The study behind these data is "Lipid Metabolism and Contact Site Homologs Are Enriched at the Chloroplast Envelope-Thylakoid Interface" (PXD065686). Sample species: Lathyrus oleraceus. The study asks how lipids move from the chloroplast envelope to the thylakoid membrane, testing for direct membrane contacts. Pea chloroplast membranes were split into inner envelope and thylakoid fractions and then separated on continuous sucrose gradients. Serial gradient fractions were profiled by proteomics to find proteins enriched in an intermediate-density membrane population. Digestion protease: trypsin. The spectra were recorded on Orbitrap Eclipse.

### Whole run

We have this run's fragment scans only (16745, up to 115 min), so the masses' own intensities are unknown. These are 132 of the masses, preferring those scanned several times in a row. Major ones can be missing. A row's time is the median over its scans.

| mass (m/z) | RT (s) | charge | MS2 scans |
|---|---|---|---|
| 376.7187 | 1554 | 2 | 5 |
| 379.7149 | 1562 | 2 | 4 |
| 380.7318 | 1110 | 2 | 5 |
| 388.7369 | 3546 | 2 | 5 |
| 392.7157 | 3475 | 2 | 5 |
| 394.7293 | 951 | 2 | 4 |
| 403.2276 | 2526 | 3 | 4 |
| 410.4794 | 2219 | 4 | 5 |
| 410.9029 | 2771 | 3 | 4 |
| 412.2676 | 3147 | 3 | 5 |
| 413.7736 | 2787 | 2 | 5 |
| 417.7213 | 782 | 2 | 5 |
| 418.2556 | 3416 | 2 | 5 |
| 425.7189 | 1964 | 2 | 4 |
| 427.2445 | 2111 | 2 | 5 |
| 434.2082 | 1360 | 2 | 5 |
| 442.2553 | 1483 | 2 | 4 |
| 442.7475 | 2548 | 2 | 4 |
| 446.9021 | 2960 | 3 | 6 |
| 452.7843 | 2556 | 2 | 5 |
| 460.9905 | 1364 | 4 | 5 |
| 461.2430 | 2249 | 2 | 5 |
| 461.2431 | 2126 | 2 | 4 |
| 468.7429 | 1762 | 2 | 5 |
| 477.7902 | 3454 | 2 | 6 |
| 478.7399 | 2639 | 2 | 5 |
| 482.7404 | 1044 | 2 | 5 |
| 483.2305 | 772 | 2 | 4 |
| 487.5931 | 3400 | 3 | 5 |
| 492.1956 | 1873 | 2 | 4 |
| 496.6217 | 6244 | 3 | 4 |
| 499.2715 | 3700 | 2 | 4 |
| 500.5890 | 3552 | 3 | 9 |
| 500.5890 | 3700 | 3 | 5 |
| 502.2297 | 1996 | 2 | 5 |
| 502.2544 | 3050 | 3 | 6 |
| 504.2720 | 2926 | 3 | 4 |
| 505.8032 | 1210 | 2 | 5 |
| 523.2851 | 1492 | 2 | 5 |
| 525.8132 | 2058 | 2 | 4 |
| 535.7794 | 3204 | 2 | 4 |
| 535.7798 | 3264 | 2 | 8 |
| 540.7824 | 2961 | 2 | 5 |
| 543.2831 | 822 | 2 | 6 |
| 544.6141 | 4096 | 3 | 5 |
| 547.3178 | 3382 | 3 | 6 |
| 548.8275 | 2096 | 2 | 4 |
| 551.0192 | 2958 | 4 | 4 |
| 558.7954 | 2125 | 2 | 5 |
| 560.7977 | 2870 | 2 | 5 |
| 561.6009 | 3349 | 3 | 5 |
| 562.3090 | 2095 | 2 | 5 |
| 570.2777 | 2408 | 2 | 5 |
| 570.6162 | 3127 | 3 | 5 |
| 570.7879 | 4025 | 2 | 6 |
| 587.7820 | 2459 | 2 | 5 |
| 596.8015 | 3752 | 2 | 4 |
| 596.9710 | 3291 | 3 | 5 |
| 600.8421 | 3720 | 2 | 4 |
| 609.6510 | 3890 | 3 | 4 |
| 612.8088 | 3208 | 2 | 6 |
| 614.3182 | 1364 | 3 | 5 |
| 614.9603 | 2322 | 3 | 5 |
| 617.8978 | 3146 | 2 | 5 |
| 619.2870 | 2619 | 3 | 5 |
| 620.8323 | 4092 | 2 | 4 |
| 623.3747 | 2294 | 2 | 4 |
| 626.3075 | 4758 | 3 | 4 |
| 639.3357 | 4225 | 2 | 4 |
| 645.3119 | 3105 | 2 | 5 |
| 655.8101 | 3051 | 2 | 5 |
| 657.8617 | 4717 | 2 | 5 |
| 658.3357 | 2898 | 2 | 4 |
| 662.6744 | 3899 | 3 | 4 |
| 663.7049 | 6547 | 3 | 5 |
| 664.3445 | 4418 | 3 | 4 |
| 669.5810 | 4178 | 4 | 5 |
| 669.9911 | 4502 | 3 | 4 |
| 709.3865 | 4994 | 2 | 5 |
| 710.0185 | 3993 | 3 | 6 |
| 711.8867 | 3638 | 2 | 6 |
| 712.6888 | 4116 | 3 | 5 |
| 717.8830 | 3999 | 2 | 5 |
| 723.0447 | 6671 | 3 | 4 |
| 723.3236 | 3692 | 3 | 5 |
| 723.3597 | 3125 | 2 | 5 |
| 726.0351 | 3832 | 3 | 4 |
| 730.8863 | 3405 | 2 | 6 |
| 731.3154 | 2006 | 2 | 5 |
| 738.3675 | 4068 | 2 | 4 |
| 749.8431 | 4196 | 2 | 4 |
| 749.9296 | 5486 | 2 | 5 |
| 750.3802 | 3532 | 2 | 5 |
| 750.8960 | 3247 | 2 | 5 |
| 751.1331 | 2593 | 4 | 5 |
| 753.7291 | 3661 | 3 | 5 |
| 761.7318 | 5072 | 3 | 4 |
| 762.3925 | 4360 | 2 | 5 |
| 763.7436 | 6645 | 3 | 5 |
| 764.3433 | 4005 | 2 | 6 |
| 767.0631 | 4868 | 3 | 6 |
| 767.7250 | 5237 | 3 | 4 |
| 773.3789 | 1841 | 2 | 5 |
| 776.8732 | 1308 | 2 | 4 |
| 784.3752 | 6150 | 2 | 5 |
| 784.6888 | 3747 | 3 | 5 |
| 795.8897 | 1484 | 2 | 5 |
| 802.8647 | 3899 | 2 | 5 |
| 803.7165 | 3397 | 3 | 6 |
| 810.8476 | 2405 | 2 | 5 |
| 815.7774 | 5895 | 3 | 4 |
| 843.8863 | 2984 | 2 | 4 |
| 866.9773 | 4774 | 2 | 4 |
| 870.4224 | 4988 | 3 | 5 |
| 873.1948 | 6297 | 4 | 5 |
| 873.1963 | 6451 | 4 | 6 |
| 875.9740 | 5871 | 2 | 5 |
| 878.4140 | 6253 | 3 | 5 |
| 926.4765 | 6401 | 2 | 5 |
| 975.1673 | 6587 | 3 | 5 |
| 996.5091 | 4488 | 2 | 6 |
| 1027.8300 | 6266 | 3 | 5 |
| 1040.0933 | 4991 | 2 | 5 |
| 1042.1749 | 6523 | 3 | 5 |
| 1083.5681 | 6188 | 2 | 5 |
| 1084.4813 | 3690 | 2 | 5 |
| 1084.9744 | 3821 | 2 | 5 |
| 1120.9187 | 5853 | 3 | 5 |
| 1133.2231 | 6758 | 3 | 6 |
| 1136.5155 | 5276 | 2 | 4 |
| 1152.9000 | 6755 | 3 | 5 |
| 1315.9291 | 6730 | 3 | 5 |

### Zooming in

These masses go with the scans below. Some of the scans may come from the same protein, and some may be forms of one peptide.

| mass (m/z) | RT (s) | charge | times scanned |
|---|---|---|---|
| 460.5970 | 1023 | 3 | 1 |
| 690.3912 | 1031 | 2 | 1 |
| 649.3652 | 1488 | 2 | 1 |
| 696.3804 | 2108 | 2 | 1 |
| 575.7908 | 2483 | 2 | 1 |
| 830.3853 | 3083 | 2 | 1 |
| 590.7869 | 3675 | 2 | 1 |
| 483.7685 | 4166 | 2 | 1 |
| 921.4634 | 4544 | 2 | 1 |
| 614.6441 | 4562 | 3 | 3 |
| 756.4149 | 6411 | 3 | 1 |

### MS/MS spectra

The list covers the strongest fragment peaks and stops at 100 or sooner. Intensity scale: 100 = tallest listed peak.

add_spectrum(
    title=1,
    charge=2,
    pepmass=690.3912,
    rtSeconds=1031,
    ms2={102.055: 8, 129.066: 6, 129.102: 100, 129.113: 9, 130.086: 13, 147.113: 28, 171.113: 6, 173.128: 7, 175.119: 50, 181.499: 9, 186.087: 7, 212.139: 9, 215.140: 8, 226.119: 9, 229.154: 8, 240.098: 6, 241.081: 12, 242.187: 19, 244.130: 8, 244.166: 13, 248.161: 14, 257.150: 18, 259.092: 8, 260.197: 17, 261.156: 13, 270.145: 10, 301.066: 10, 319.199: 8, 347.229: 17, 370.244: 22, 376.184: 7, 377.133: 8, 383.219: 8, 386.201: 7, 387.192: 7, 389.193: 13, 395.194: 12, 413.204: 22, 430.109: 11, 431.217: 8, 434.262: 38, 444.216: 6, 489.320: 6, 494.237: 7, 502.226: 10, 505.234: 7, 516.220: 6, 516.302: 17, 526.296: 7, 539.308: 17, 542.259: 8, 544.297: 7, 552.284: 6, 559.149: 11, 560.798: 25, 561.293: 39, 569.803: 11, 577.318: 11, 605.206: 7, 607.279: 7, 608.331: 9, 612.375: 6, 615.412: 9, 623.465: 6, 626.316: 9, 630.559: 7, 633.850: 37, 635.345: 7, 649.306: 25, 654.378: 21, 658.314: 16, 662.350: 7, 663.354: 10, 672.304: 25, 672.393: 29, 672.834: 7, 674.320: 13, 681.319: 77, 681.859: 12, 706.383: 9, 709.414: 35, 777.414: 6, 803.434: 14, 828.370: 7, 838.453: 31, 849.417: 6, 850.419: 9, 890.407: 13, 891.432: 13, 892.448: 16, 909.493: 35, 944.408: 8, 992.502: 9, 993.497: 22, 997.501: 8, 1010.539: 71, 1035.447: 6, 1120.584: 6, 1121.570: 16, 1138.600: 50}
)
Sequences that fit: {"IKQTAEGLHNLR": "confident"}
What each peak is: 102.055 immonium E; 129.113 immonium R; 175.119 y1; 242.187 b2; 370.244 b3; 539.308 y4; 560.798 y10-H2O++; 561.293 y10-NH3++; 569.803 y10++; 633.850 y11++; 709.414 y6; 838.453 y7; 909.493 y8; 1010.539 y9; 1120.584 y10-H2O; 1121.570 y10-NH3; 1138.600 y10

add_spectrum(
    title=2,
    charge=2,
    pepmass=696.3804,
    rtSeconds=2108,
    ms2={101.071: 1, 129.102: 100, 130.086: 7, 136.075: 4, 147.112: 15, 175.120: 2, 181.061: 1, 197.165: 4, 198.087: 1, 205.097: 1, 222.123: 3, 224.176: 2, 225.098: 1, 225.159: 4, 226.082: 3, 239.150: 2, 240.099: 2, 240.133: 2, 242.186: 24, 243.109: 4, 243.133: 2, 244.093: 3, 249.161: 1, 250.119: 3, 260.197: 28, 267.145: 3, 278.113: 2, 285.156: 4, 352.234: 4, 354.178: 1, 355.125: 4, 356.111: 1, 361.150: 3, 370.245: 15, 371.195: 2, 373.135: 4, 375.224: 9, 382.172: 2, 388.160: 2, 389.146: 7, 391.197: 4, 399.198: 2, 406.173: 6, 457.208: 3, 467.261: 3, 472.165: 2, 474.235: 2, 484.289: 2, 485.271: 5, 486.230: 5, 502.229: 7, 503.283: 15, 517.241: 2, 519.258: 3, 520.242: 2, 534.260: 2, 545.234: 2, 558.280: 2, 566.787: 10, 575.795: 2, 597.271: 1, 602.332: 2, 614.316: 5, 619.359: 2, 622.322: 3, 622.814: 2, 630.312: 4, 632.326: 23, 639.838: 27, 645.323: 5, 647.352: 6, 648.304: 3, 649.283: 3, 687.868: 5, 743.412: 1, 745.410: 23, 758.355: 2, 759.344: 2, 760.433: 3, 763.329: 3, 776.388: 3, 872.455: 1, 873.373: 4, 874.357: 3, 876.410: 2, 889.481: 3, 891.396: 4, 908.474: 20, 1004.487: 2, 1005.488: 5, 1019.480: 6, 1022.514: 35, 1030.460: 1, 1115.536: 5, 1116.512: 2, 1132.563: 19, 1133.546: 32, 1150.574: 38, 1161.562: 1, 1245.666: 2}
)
Sequences that fit: {"LKQNYLEQDLK": "confident"}
What each peak is: 101.071 immonium Q; 129.102 y1-H2O; 130.086 y1-NH3; 136.075 immonium Y; 147.112 y1; 224.176 b2-H2O; 225.159 b2-NH3; 242.186 b2; 243.109 internal QN; 243.133 internal LE; 244.093 internal QD; 250.119 internal NY-CO; 260.197 y2; 278.113 internal NY; 352.234 b3-H2O; 355.125 internal EQD-H2O; 370.245 b3; 371.195 internal LEQ; 373.135 internal EQD; 375.224 y3; 391.197 internal NYL; 406.173 internal QNY; 467.261 b4-NH3; 484.289 b4; 485.271 y4-H2O; 503.283 y4; 519.258 internal QNYL; 520.242 internal NYLE; 534.260 internal YLEQ; 566.787 b9++; 575.795 y9++; 614.316 y5-H2O; 619.359 a5; 632.326 y5; 639.838 y10++; 647.352 b5; 687.868 parent-NH3++; 743.412 b6-NH3; 745.410 y6; 760.433 b6; 872.455 b7-NH3; 889.481 b7; 908.474 y7; 1005.488 y8-NH3; 1022.514 y8; 1115.536 b9-NH3; 1132.563 b9; 1133.546 y9-NH3; 1150.574 y9

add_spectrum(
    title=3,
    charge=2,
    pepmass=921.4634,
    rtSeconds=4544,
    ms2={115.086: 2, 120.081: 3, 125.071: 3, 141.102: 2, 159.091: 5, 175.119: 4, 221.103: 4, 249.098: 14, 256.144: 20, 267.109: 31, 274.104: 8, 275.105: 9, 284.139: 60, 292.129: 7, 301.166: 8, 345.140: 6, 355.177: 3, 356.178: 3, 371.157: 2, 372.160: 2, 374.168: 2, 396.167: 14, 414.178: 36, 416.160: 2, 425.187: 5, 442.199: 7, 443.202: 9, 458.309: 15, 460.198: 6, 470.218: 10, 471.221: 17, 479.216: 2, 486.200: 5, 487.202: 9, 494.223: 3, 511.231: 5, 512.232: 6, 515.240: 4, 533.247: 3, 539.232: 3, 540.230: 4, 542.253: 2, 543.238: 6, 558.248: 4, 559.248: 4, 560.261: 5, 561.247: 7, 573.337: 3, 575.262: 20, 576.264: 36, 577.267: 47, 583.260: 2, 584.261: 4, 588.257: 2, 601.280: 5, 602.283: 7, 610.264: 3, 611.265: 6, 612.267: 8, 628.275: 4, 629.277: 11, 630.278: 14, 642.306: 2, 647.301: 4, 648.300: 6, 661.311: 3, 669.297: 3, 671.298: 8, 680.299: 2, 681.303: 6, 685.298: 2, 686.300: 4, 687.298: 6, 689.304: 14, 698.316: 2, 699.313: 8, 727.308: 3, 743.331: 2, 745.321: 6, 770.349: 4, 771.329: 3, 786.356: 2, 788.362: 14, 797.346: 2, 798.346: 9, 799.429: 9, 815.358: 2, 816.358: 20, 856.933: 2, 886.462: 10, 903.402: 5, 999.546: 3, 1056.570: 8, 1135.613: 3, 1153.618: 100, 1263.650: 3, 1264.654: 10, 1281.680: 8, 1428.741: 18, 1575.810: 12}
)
Sequences that fit: {"EHFFQPGLSPEDAVLR": "confident"}
What each peak is: 120.081 immonium F; 175.119 y1; 249.098 b2-H2O; 267.109 b2; 396.167 b3-H2O; 414.178 b3; 458.309 y4; 470.218 b8-NH3++; 512.232 internal PEDAV; 533.247 a4; 543.238 b4-H2O; 560.261 internal HFFQ; 561.247 b4; 573.337 y5; 661.311 a5; 671.298 b5-H2O; 689.304 b5; 786.356 b6; 799.429 y7; 856.933 y15++; 886.462 y8; 999.546 y9; 1056.570 y10; 1135.613 y11-H2O; 1153.618 y11; 1264.654 y12-NH3; 1281.680 y12; 1428.741 y13; 1575.810 y14

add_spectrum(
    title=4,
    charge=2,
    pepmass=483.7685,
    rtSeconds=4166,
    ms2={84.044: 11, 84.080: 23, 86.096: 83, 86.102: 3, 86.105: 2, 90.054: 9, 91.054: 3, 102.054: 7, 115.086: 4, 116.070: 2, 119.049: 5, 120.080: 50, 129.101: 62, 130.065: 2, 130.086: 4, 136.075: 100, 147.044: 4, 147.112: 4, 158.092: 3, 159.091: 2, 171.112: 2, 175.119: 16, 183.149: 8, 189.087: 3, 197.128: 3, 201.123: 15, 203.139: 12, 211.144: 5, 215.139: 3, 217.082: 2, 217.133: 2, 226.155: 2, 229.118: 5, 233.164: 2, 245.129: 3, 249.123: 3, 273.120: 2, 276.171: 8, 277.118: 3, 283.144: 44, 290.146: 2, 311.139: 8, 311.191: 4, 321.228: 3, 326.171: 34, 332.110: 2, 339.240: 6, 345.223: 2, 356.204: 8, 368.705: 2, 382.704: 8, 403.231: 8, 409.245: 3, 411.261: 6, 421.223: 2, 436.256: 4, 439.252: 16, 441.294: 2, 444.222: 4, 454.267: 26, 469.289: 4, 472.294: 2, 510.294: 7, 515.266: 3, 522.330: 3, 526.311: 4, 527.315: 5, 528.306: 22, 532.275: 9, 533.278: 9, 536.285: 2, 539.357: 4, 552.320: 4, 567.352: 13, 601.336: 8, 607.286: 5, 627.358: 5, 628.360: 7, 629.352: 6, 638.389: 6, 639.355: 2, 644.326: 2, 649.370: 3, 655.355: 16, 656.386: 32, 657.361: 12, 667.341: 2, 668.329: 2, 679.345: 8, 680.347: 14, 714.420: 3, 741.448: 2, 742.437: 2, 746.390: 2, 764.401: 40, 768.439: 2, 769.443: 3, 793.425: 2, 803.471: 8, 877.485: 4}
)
Sequences that fit: {"YFKPLDLA": "confident"}
What each peak is: 84.080 immonium K-NH3; 86.096 immonium L/I; 90.054 y1; 120.080 immonium F; 136.075 immonium Y; 183.149 internal PL-CO; 201.123 internal LD-CO; 203.139 y2; 211.144 internal PL; 226.155 internal KP; 229.118 internal LD; 276.171 internal FK; 283.144 a2; 311.139 b2; 326.171 internal PLD; 339.240 internal KPL; 382.704 b6++; 421.223 b3-H2O; 439.252 b7++; 454.267 internal KPLD; 510.294 y5-H2O; 528.306 y5; 536.285 b4; 638.389 y6-H2O; 649.370 b5; 656.386 y6; 746.390 b6-H2O; 764.401 b6; 803.471 y7; 877.485 b7

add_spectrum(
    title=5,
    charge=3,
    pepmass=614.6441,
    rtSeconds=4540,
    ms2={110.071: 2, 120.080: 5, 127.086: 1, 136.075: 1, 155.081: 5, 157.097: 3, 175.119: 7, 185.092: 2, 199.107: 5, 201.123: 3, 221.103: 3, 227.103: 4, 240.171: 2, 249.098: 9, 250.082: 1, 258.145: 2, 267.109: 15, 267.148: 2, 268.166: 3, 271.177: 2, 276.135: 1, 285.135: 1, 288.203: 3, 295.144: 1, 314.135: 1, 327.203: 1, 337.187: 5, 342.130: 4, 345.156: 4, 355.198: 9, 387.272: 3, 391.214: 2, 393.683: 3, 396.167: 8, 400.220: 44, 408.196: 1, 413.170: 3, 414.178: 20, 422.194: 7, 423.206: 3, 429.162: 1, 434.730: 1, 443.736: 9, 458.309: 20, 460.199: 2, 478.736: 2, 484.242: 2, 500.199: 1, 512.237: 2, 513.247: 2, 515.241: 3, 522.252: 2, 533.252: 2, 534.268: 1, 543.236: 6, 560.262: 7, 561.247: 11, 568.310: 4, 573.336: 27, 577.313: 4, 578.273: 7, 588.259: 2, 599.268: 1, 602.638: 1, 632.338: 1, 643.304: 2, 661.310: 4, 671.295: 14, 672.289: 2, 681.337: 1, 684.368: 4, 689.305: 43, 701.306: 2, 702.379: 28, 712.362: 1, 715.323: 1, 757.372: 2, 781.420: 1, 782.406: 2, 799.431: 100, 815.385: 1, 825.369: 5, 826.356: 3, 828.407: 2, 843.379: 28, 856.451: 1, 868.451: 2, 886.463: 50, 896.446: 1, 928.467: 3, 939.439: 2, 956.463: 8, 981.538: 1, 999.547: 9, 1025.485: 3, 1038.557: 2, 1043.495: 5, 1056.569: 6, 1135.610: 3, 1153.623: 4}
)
The same neutral mass as scan 3, in a different charge state and at about the same time. Recurring here: scan 3's y1, y4, y5, y7, y8, y9, y10 and y11.
Sequences that fit: {"EHFFQPGLSPEDAVLR": "confident"}
What each peak is: 110.071 immonium H; 120.080 immonium F; 127.086 internal PG-CO; 155.081 internal PG; 157.097 internal SP-CO; 175.119 y1; 185.092 internal SP; 199.107 internal PE-CO; 201.123 internal LS; 227.103 internal PE; 249.098 b2-H2O; 258.145 internal GLS; 267.109 b2; 267.148 internal FF-CO; 268.166 internal PGL; 271.177 y2-NH3; 276.135 internal FQ; 285.135 internal HF; 288.203 y2; 295.144 internal FF; 314.135 internal SPE; 342.130 internal PED; 345.156 b5++; 355.198 internal PGLS; 387.272 y3; 391.214 y7-H2O++; 393.683 b6++; 396.167 b3-H2O; 400.220 y7++; 413.170 internal PEDA; 414.178 b3; 422.194 b7++; 423.206 internal FFQ; 429.162 internal SPED; 434.730 y8-H2O++; 443.736 y8++; 458.309 y4; 478.736 b8++; 512.237 internal PEDAV; 513.247 b9-H2O++; 522.252 b9++; 533.252 a4; 543.236 b4-H2O; 560.262 internal HFFQ; 561.247 b4; 568.310 y11-H2O++; 573.336 y5; 577.313 y11++; 632.338 y12-H2O++; 661.310 a5; 671.295 b5-H2O; 684.368 y6-H2O; 689.305 b5; 702.379 y6; 781.420 y7-H2O; 782.406 y7-NH3; 799.431 y7; 815.385 a7; 825.369 b7-H2O; 826.356 b7-NH3; 843.379 b7; 868.451 y8-H2O; 886.463 y8; 928.467 a8; 939.439 b8-NH3; 956.463 b8; 981.538 y9-H2O; 999.547 y9; 1025.485 b9-H2O; 1038.557 y10-H2O; 1043.495 b9; 1056.569 y10; 1135.610 y11-H2O; 1153.623 y11

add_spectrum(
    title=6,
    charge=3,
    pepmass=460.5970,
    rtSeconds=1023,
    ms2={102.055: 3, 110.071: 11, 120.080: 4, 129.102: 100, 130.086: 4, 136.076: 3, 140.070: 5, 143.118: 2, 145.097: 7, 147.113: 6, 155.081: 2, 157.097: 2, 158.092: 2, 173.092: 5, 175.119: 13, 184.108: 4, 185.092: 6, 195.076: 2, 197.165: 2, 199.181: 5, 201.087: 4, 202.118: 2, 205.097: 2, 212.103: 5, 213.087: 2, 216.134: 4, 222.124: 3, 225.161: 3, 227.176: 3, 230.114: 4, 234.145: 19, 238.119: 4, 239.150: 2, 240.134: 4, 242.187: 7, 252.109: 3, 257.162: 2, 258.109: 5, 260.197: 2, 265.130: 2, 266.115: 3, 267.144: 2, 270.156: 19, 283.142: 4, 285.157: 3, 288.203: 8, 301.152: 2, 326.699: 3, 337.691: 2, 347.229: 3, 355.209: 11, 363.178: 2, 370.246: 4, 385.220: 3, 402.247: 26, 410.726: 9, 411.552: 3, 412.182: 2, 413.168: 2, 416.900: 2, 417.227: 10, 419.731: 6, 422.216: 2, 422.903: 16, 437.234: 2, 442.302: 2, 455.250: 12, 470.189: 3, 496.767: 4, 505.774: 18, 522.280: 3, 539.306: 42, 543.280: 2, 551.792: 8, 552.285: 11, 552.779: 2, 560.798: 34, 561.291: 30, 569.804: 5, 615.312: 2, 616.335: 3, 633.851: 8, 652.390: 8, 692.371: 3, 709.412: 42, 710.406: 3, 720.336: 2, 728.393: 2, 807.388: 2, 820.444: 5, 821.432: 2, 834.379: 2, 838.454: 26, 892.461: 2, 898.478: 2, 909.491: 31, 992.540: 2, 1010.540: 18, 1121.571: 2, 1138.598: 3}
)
Same neutral mass as scan 1, at another charge and at about the same time. Shared peaks include scan 1's y4, y6, y7, y8, y9, y10, y10++ and y11++.
Sequences that fit: {"IKQTAEGLHNLR": "confident"}
What each peak is: 102.055 immonium E; 110.071 immonium H; 145.097 internal TA-CO; 155.081 internal TA-H2O; 158.092 y1-NH3; 173.092 internal TA; 175.119 y1; 201.087 internal AE; 202.118 internal QT-CO; 212.103 internal QT-H2O; 225.161 b2-NH3; 230.114 internal QT; 242.187 b2; 252.109 internal HN; 257.162 internal KQ; 258.109 internal AEG; 270.156 y4++; 283.142 internal QTA-H2O; 288.203 y2; 301.152 internal QTA; 326.699 y5++; 355.209 y6++; 370.246 b3; 385.220 y3-NH3; 402.247 y3; 410.726 y7-H2O++; 419.731 y7++; 422.216 internal GLHN; 422.903 y11+++; 455.250 y8++; 496.767 y9-H2O++; 505.774 y9++; 522.280 y4-NH3; 539.306 y4; 560.798 y10-H2O++; 561.291 y10-NH3++; 569.804 y10++; 633.851 y11++; 652.390 y5; 709.412 y6; 728.393 b7; 820.444 y7-H2O; 821.432 y7-NH3; 838.454 y7; 892.461 y8-NH3; 909.491 y8; 1010.540 y9; 1121.571 y10-NH3; 1138.598 y10

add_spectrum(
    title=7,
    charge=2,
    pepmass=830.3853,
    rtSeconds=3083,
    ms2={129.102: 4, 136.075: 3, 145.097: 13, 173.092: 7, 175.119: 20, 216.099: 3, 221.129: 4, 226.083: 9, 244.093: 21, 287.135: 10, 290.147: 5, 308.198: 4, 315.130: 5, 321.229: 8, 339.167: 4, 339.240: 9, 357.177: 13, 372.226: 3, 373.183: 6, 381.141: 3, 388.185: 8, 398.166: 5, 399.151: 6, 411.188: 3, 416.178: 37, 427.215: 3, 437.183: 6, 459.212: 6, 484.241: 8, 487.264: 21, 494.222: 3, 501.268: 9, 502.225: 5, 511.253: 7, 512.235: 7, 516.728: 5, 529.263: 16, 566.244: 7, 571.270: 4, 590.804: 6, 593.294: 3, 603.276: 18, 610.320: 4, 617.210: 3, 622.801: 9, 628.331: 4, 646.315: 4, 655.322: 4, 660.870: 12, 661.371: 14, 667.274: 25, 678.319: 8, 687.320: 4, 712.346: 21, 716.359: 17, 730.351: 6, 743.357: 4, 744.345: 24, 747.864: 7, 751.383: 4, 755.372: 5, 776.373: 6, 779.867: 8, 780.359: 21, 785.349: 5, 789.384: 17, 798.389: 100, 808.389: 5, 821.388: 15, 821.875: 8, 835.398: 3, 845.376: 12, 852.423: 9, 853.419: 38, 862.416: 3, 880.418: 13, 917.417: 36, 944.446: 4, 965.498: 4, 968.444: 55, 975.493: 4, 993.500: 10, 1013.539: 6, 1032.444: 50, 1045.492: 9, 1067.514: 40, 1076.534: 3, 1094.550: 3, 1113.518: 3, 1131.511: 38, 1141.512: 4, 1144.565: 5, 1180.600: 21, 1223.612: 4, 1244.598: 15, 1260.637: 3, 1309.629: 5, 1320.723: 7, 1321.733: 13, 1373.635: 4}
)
Sequences that fit: {"TANELVDHLTEM[Oxidation]DR": "confident"}
What each peak is: 145.097 a2; 173.092 b2; 175.119 y1; 216.099 internal NE-CO; 226.083 internal NE-H2O; 244.093 internal NE; 287.135 b3; 290.147 y2; 315.130 internal ANE; 339.167 internal NEL-H2O; 357.177 internal NEL; 373.183 y3-CH4SO; 388.185 a4; 398.166 b4-H2O; 399.151 b4-NH3; 416.178 b4; 427.215 y7-CH4SO++; 437.183 y3; 459.212 y7++; 501.268 a5; 502.225 y4-CH4SO; 511.253 b5-H2O; 512.235 b5-NH3; 516.728 y8++; 529.263 b5; 590.804 y10-CH4SO++; 603.276 y5-CH4SO; 610.320 b6-H2O; 622.801 y10++; 628.331 b6; 655.322 y11-CH4SO++; 667.274 y5; 678.319 y11-H2O++; 687.320 y11++; 712.346 y12-CH4SO++; 716.359 y6-CH4SO; 743.357 b7; 744.345 y12++; 747.864 y13-CH4SO++; 779.867 y13++; 780.359 y6; 798.389 parent-CH4SO++; 821.388 parent-H2O++; 821.875 parent-NH3++; 852.423 a8; 853.419 y7-CH4SO; 880.418 b8; 917.417 y7; 968.444 y8-CH4SO; 975.493 b9-H2O; 993.500 b9; 1032.444 y8; 1067.514 y9-CH4SO; 1076.534 b10-H2O; 1094.550 b10; 1131.511 y9; 1180.600 y10-CH4SO; 1244.598 y10; 1373.635 y11

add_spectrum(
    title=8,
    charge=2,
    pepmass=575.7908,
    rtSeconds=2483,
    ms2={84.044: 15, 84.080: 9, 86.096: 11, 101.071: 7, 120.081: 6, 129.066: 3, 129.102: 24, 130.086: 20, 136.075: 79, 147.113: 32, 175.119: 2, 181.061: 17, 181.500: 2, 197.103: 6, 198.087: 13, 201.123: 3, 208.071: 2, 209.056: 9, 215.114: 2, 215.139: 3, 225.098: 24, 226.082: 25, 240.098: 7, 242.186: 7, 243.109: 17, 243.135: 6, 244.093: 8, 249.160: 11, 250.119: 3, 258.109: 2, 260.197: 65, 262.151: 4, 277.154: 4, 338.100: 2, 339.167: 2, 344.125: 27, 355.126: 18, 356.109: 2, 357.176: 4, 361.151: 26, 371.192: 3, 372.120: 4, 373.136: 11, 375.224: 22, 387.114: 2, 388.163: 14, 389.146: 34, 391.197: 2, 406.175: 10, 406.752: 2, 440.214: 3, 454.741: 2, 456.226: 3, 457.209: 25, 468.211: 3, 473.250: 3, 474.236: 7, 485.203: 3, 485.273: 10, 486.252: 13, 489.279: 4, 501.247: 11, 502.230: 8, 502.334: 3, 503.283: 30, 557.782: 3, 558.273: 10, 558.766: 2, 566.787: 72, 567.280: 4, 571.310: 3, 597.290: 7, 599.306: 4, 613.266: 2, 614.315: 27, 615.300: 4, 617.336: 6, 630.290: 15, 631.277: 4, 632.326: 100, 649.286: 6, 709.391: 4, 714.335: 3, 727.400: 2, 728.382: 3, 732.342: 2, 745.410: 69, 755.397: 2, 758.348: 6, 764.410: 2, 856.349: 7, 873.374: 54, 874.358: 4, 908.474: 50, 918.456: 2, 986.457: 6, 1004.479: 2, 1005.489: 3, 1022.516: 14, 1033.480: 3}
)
Against scan 2, this peptide measures about 241.18 Da lighter. Recurring here: that scan's y1, y2, y3, y4, y5, y6, y7 and y8. Moved by the same mass: scan 2's b4 to 243.109 (b2 here), b5 to 406.175 (b3 here).
Sequences that fit: {"QNYLEQDLK": "confident"}
What each peak is: 84.044 immonium E-H2O; 84.080 immonium K-NH3; 86.096 immonium L/I; 101.071 a1; 129.102 y1-H2O; 130.086 y1-NH3; 136.075 immonium Y; 147.113 y1; 215.114 a2; 215.139 internal LE-CO; 225.098 b2-H2O; 226.082 b2-NH3; 240.098 internal EQ-H2O; 242.186 y2-H2O; 243.109 b2; 243.135 internal LE; 244.093 internal QD; 249.160 internal YL-CO; 258.109 internal EQ; 260.197 y2; 277.154 internal YL; 355.126 internal EQD-H2O; 357.176 internal QDL; 371.192 internal LEQ; 373.136 internal EQD; 375.224 y3; 388.163 b3-H2O; 389.146 b3-NH3; 391.197 internal NYL; 406.175 b3; 454.741 y7++; 485.273 y4-H2O; 486.252 y4-NH3; 501.247 b4-H2O; 502.230 b4-NH3; 503.283 y4; 566.787 parent-H2O++; 567.280 parent-NH3++; 614.315 y5-H2O; 615.300 y5-NH3; 630.290 b5-H2O; 631.277 b5-NH3; 632.326 y5; 727.400 y6-H2O; 728.382 y6-NH3; 745.410 y6; 758.348 b6-H2O; 873.374 b7-H2O; 874.358 b7-NH3; 908.474 y7; 986.457 b8-H2O; 1004.479 b8; 1005.489 y8-NH3; 1022.516 y8

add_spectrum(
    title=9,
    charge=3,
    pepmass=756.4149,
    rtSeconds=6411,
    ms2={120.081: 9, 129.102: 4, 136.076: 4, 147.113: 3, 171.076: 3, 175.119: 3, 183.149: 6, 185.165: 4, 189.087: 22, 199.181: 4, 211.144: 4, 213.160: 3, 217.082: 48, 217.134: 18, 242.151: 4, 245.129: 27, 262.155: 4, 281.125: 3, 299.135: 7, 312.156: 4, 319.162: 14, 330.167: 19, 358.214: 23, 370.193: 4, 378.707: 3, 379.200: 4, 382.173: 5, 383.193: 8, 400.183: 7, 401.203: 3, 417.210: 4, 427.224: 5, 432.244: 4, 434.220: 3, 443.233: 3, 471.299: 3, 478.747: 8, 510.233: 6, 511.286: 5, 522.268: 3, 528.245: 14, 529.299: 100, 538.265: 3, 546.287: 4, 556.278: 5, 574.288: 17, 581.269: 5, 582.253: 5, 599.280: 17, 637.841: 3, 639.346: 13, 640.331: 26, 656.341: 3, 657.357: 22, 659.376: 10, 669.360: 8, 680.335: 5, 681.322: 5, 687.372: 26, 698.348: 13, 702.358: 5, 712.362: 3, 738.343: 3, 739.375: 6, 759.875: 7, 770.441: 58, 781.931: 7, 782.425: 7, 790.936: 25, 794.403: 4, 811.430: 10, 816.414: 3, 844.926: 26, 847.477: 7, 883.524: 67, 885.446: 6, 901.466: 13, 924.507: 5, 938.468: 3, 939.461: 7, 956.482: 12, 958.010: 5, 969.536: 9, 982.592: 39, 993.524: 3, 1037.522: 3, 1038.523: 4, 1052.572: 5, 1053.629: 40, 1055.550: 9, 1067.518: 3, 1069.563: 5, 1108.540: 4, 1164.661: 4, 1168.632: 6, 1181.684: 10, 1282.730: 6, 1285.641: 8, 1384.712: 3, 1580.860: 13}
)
Sequences that fit: {"SELPFLPSNTQAVILQPLGDK": "confident"}
What each peak is: 120.081 immonium F; 129.102 y1-H2O; 147.113 y1; 183.149 internal LP-CO; 185.165 internal VI-CO; 189.087 a2; 211.144 internal LP; 213.160 internal VI; 217.082 b2; 217.134 internal PF-CO; 242.151 internal LQ; 245.129 internal PF; 281.125 internal PSN-H2O; 299.135 internal PSN; 312.156 b3-H2O; 319.162 y3; 330.167 b3; 358.214 internal LPF; 383.193 internal PLGD; 400.183 internal PSNT; 432.244 y4; 471.299 internal LPFL; 511.286 y5-H2O; 528.245 internal PSNTQ; 529.299 y5; 556.278 b5-H2O; 574.288 b5; 599.280 internal PSNTQA; 639.346 y6-H2O; 640.331 y6-NH3; 656.341 internal PFLPSN; 657.357 y6; 659.376 a6; 669.360 b6-H2O; 687.372 b6; 770.441 y7; 781.931 y15-H2O++; 782.425 y15-NH3++; 790.936 y15++; 847.477 y16++; 883.524 y8; 969.536 y18++; 982.592 y9; 1053.629 y10; 1164.661 y11-NH3; 1181.684 y11; 1282.730 y12; 1285.641 b12; 1384.712 b13; 1580.860 y15

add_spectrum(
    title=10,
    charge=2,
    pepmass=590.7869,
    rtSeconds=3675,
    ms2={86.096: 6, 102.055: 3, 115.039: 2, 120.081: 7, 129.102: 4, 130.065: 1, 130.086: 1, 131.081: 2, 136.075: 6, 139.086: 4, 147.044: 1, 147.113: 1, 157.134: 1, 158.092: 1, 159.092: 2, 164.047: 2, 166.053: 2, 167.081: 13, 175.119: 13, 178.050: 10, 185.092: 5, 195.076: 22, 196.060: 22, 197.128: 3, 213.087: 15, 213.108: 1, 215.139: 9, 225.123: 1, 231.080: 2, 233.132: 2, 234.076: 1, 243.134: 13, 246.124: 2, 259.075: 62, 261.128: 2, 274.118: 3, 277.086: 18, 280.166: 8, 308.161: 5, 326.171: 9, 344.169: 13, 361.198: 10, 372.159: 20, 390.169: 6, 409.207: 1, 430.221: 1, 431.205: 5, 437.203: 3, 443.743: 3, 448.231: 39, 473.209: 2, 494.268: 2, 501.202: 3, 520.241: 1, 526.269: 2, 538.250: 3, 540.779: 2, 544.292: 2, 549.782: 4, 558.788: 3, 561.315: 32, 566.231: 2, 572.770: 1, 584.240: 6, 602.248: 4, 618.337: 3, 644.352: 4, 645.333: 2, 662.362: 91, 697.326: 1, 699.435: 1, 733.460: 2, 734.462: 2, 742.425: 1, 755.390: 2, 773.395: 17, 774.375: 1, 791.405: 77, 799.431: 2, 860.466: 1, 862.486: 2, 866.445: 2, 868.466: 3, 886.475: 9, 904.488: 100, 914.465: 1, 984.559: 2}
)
Sequences that fit: {"EM[Oxidation]LETLSWR": "confident"}
What each peak is: 86.096 immonium L/I; 102.055 a1; 158.092 y1-NH3; 159.092 immonium W; 175.119 y1; 197.128 internal TL-H2O; 213.087 b2-CH4SO; 215.139 internal TL; 225.123 internal LE-H2O; 233.132 internal M[Oxidation]L-CO; 243.134 internal LE; 246.124 internal SW-CO; 259.075 b2-H2O; 261.128 internal M[Oxidation]L; 274.118 internal SW; 277.086 b2; 326.171 b3-CH4SO; 344.169 y2-NH3; 361.198 y2; 372.159 b3-H2O; 390.169 b3; 430.221 y3-H2O; 431.205 y3-NH3; 443.743 y7-H2O++; 448.231 y3; 494.268 y8-CH4SO++; 501.202 b4-H2O; 526.269 y8++; 544.292 y4-NH3; 558.788 parent-CH4SO++; 561.315 y4; 602.248 b5-H2O; 644.352 y5-H2O; 645.333 y5-NH3; 662.362 y5; 773.395 y6-H2O; 774.375 y6-NH3; 791.405 y6; 886.475 y7-H2O; 904.488 y7

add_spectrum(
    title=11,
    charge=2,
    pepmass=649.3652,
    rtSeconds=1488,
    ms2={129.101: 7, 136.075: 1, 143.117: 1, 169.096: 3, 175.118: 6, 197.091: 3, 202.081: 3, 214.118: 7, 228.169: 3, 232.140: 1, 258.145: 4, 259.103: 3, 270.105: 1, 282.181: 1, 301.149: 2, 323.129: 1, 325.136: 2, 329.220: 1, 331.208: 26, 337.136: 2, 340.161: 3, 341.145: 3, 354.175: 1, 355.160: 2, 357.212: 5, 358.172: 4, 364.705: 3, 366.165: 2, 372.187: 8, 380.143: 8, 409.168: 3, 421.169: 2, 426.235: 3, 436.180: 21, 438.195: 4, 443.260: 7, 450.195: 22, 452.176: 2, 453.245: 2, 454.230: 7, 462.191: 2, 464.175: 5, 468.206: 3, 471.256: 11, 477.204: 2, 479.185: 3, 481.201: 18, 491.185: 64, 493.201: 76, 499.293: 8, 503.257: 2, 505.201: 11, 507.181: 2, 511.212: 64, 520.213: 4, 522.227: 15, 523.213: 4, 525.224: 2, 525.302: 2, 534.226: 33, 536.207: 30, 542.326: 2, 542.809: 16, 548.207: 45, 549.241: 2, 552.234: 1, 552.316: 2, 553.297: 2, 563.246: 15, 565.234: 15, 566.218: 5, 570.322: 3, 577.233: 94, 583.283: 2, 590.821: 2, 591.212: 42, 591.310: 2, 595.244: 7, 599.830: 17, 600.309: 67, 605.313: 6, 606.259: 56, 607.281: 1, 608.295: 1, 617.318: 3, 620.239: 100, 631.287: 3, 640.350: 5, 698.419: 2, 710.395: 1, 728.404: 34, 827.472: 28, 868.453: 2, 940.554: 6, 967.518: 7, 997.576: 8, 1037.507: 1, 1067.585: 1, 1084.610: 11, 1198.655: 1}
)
Sequences that fit: {"VNSGLVKPGDVGR": "confident"}
What each peak is: 175.118 y1; 197.091 b2-NH3; 214.118 b2; 232.140 y2; 258.145 internal SGL; 259.103 internal NSG; 301.149 b3; 331.208 y3; 340.161 b4-H2O; 341.145 b4-NH3; 357.212 internal SGLV; 358.172 b4; 364.705 y7++; 372.187 internal NSGL; 443.260 a5; 453.245 b5-H2O; 454.230 b5-NH3; 471.256 b5; 499.293 y10++; 503.257 y5; 542.326 a6; 542.809 y11++; 552.316 b6-H2O; 553.297 b6-NH3; 570.322 b6; 583.283 y6-NH3; 590.821 y12-H2O++; 599.830 y12++; 600.309 y6; 698.419 b7; 710.395 y7-H2O; 728.404 y7; 827.472 y8; 940.554 y9; 967.518 b10; 997.576 y10; 1067.585 y11-NH3; 1084.610 y11; 1198.655 y12

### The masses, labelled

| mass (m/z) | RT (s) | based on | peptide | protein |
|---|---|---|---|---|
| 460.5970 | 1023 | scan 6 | IKQTAEGLHNLR | Photosynthetic NDH subunit of lumenal location 2 (A0A9D4YFL2) |
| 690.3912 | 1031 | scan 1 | IKQTAEGLHNLR | Photosynthetic NDH subunit of lumenal location 2 (A0A9D4YFL2) |
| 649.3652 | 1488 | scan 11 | VNSGLVKPGDVGR | Chlororespiratory reduction 42 (A0A9D5AIH4) |
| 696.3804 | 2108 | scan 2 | LKQNYLEQDLK | Photosynthetic NDH subunit of lumenal location 2 (A0A9D4YFL2) |
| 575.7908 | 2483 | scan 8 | QNYLEQDLK | Photosynthetic NDH subunit of lumenal location 2 (A0A9D4YFL2) |
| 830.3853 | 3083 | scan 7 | TANELVDHLTEM[Oxidation]DR | Photosynthetic NDH subunit of lumenal location 2 (A0A9D4YFL2) |
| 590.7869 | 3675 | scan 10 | EM[Oxidation]LETLSWR | Photosynthetic NDH subunit of lumenal location 2 (A0A9D4YFL2) |
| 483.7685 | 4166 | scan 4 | YFKPLDLA | Chlororespiratory reduction 42 (A0A9D5AIH4) |
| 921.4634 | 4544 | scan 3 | EHFFQPGLSPEDAVLR | Photosynthetic NDH subunit of lumenal location 2 (A0A9D4YFL2) |
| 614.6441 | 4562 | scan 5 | EHFFQPGLSPEDAVLR | Photosynthetic NDH subunit of lumenal location 2 (A0A9D4YFL2) |
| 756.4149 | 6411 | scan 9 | SELPFLPSNTQAVILQPLGDK | Variant 3 (A0A9D5BB75) |

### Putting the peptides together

- Scans 1, 2, 3, 5, 6, 7, 8 and 10: 6 peptides of Photosynthetic NDH subunit of lumenal location 2 (KIW84_023471, A0A9D4YFL2). These scans cover residues 97-133, 141-151 and 168-181 of its 210 residues.
- Scans 4 and 11: 2 peptides of Chlororespiratory reduction 42 (KIW84_053218, A0A9D5AIH4). These scans cover residues 80-92 and 117-124 of its 124 residues.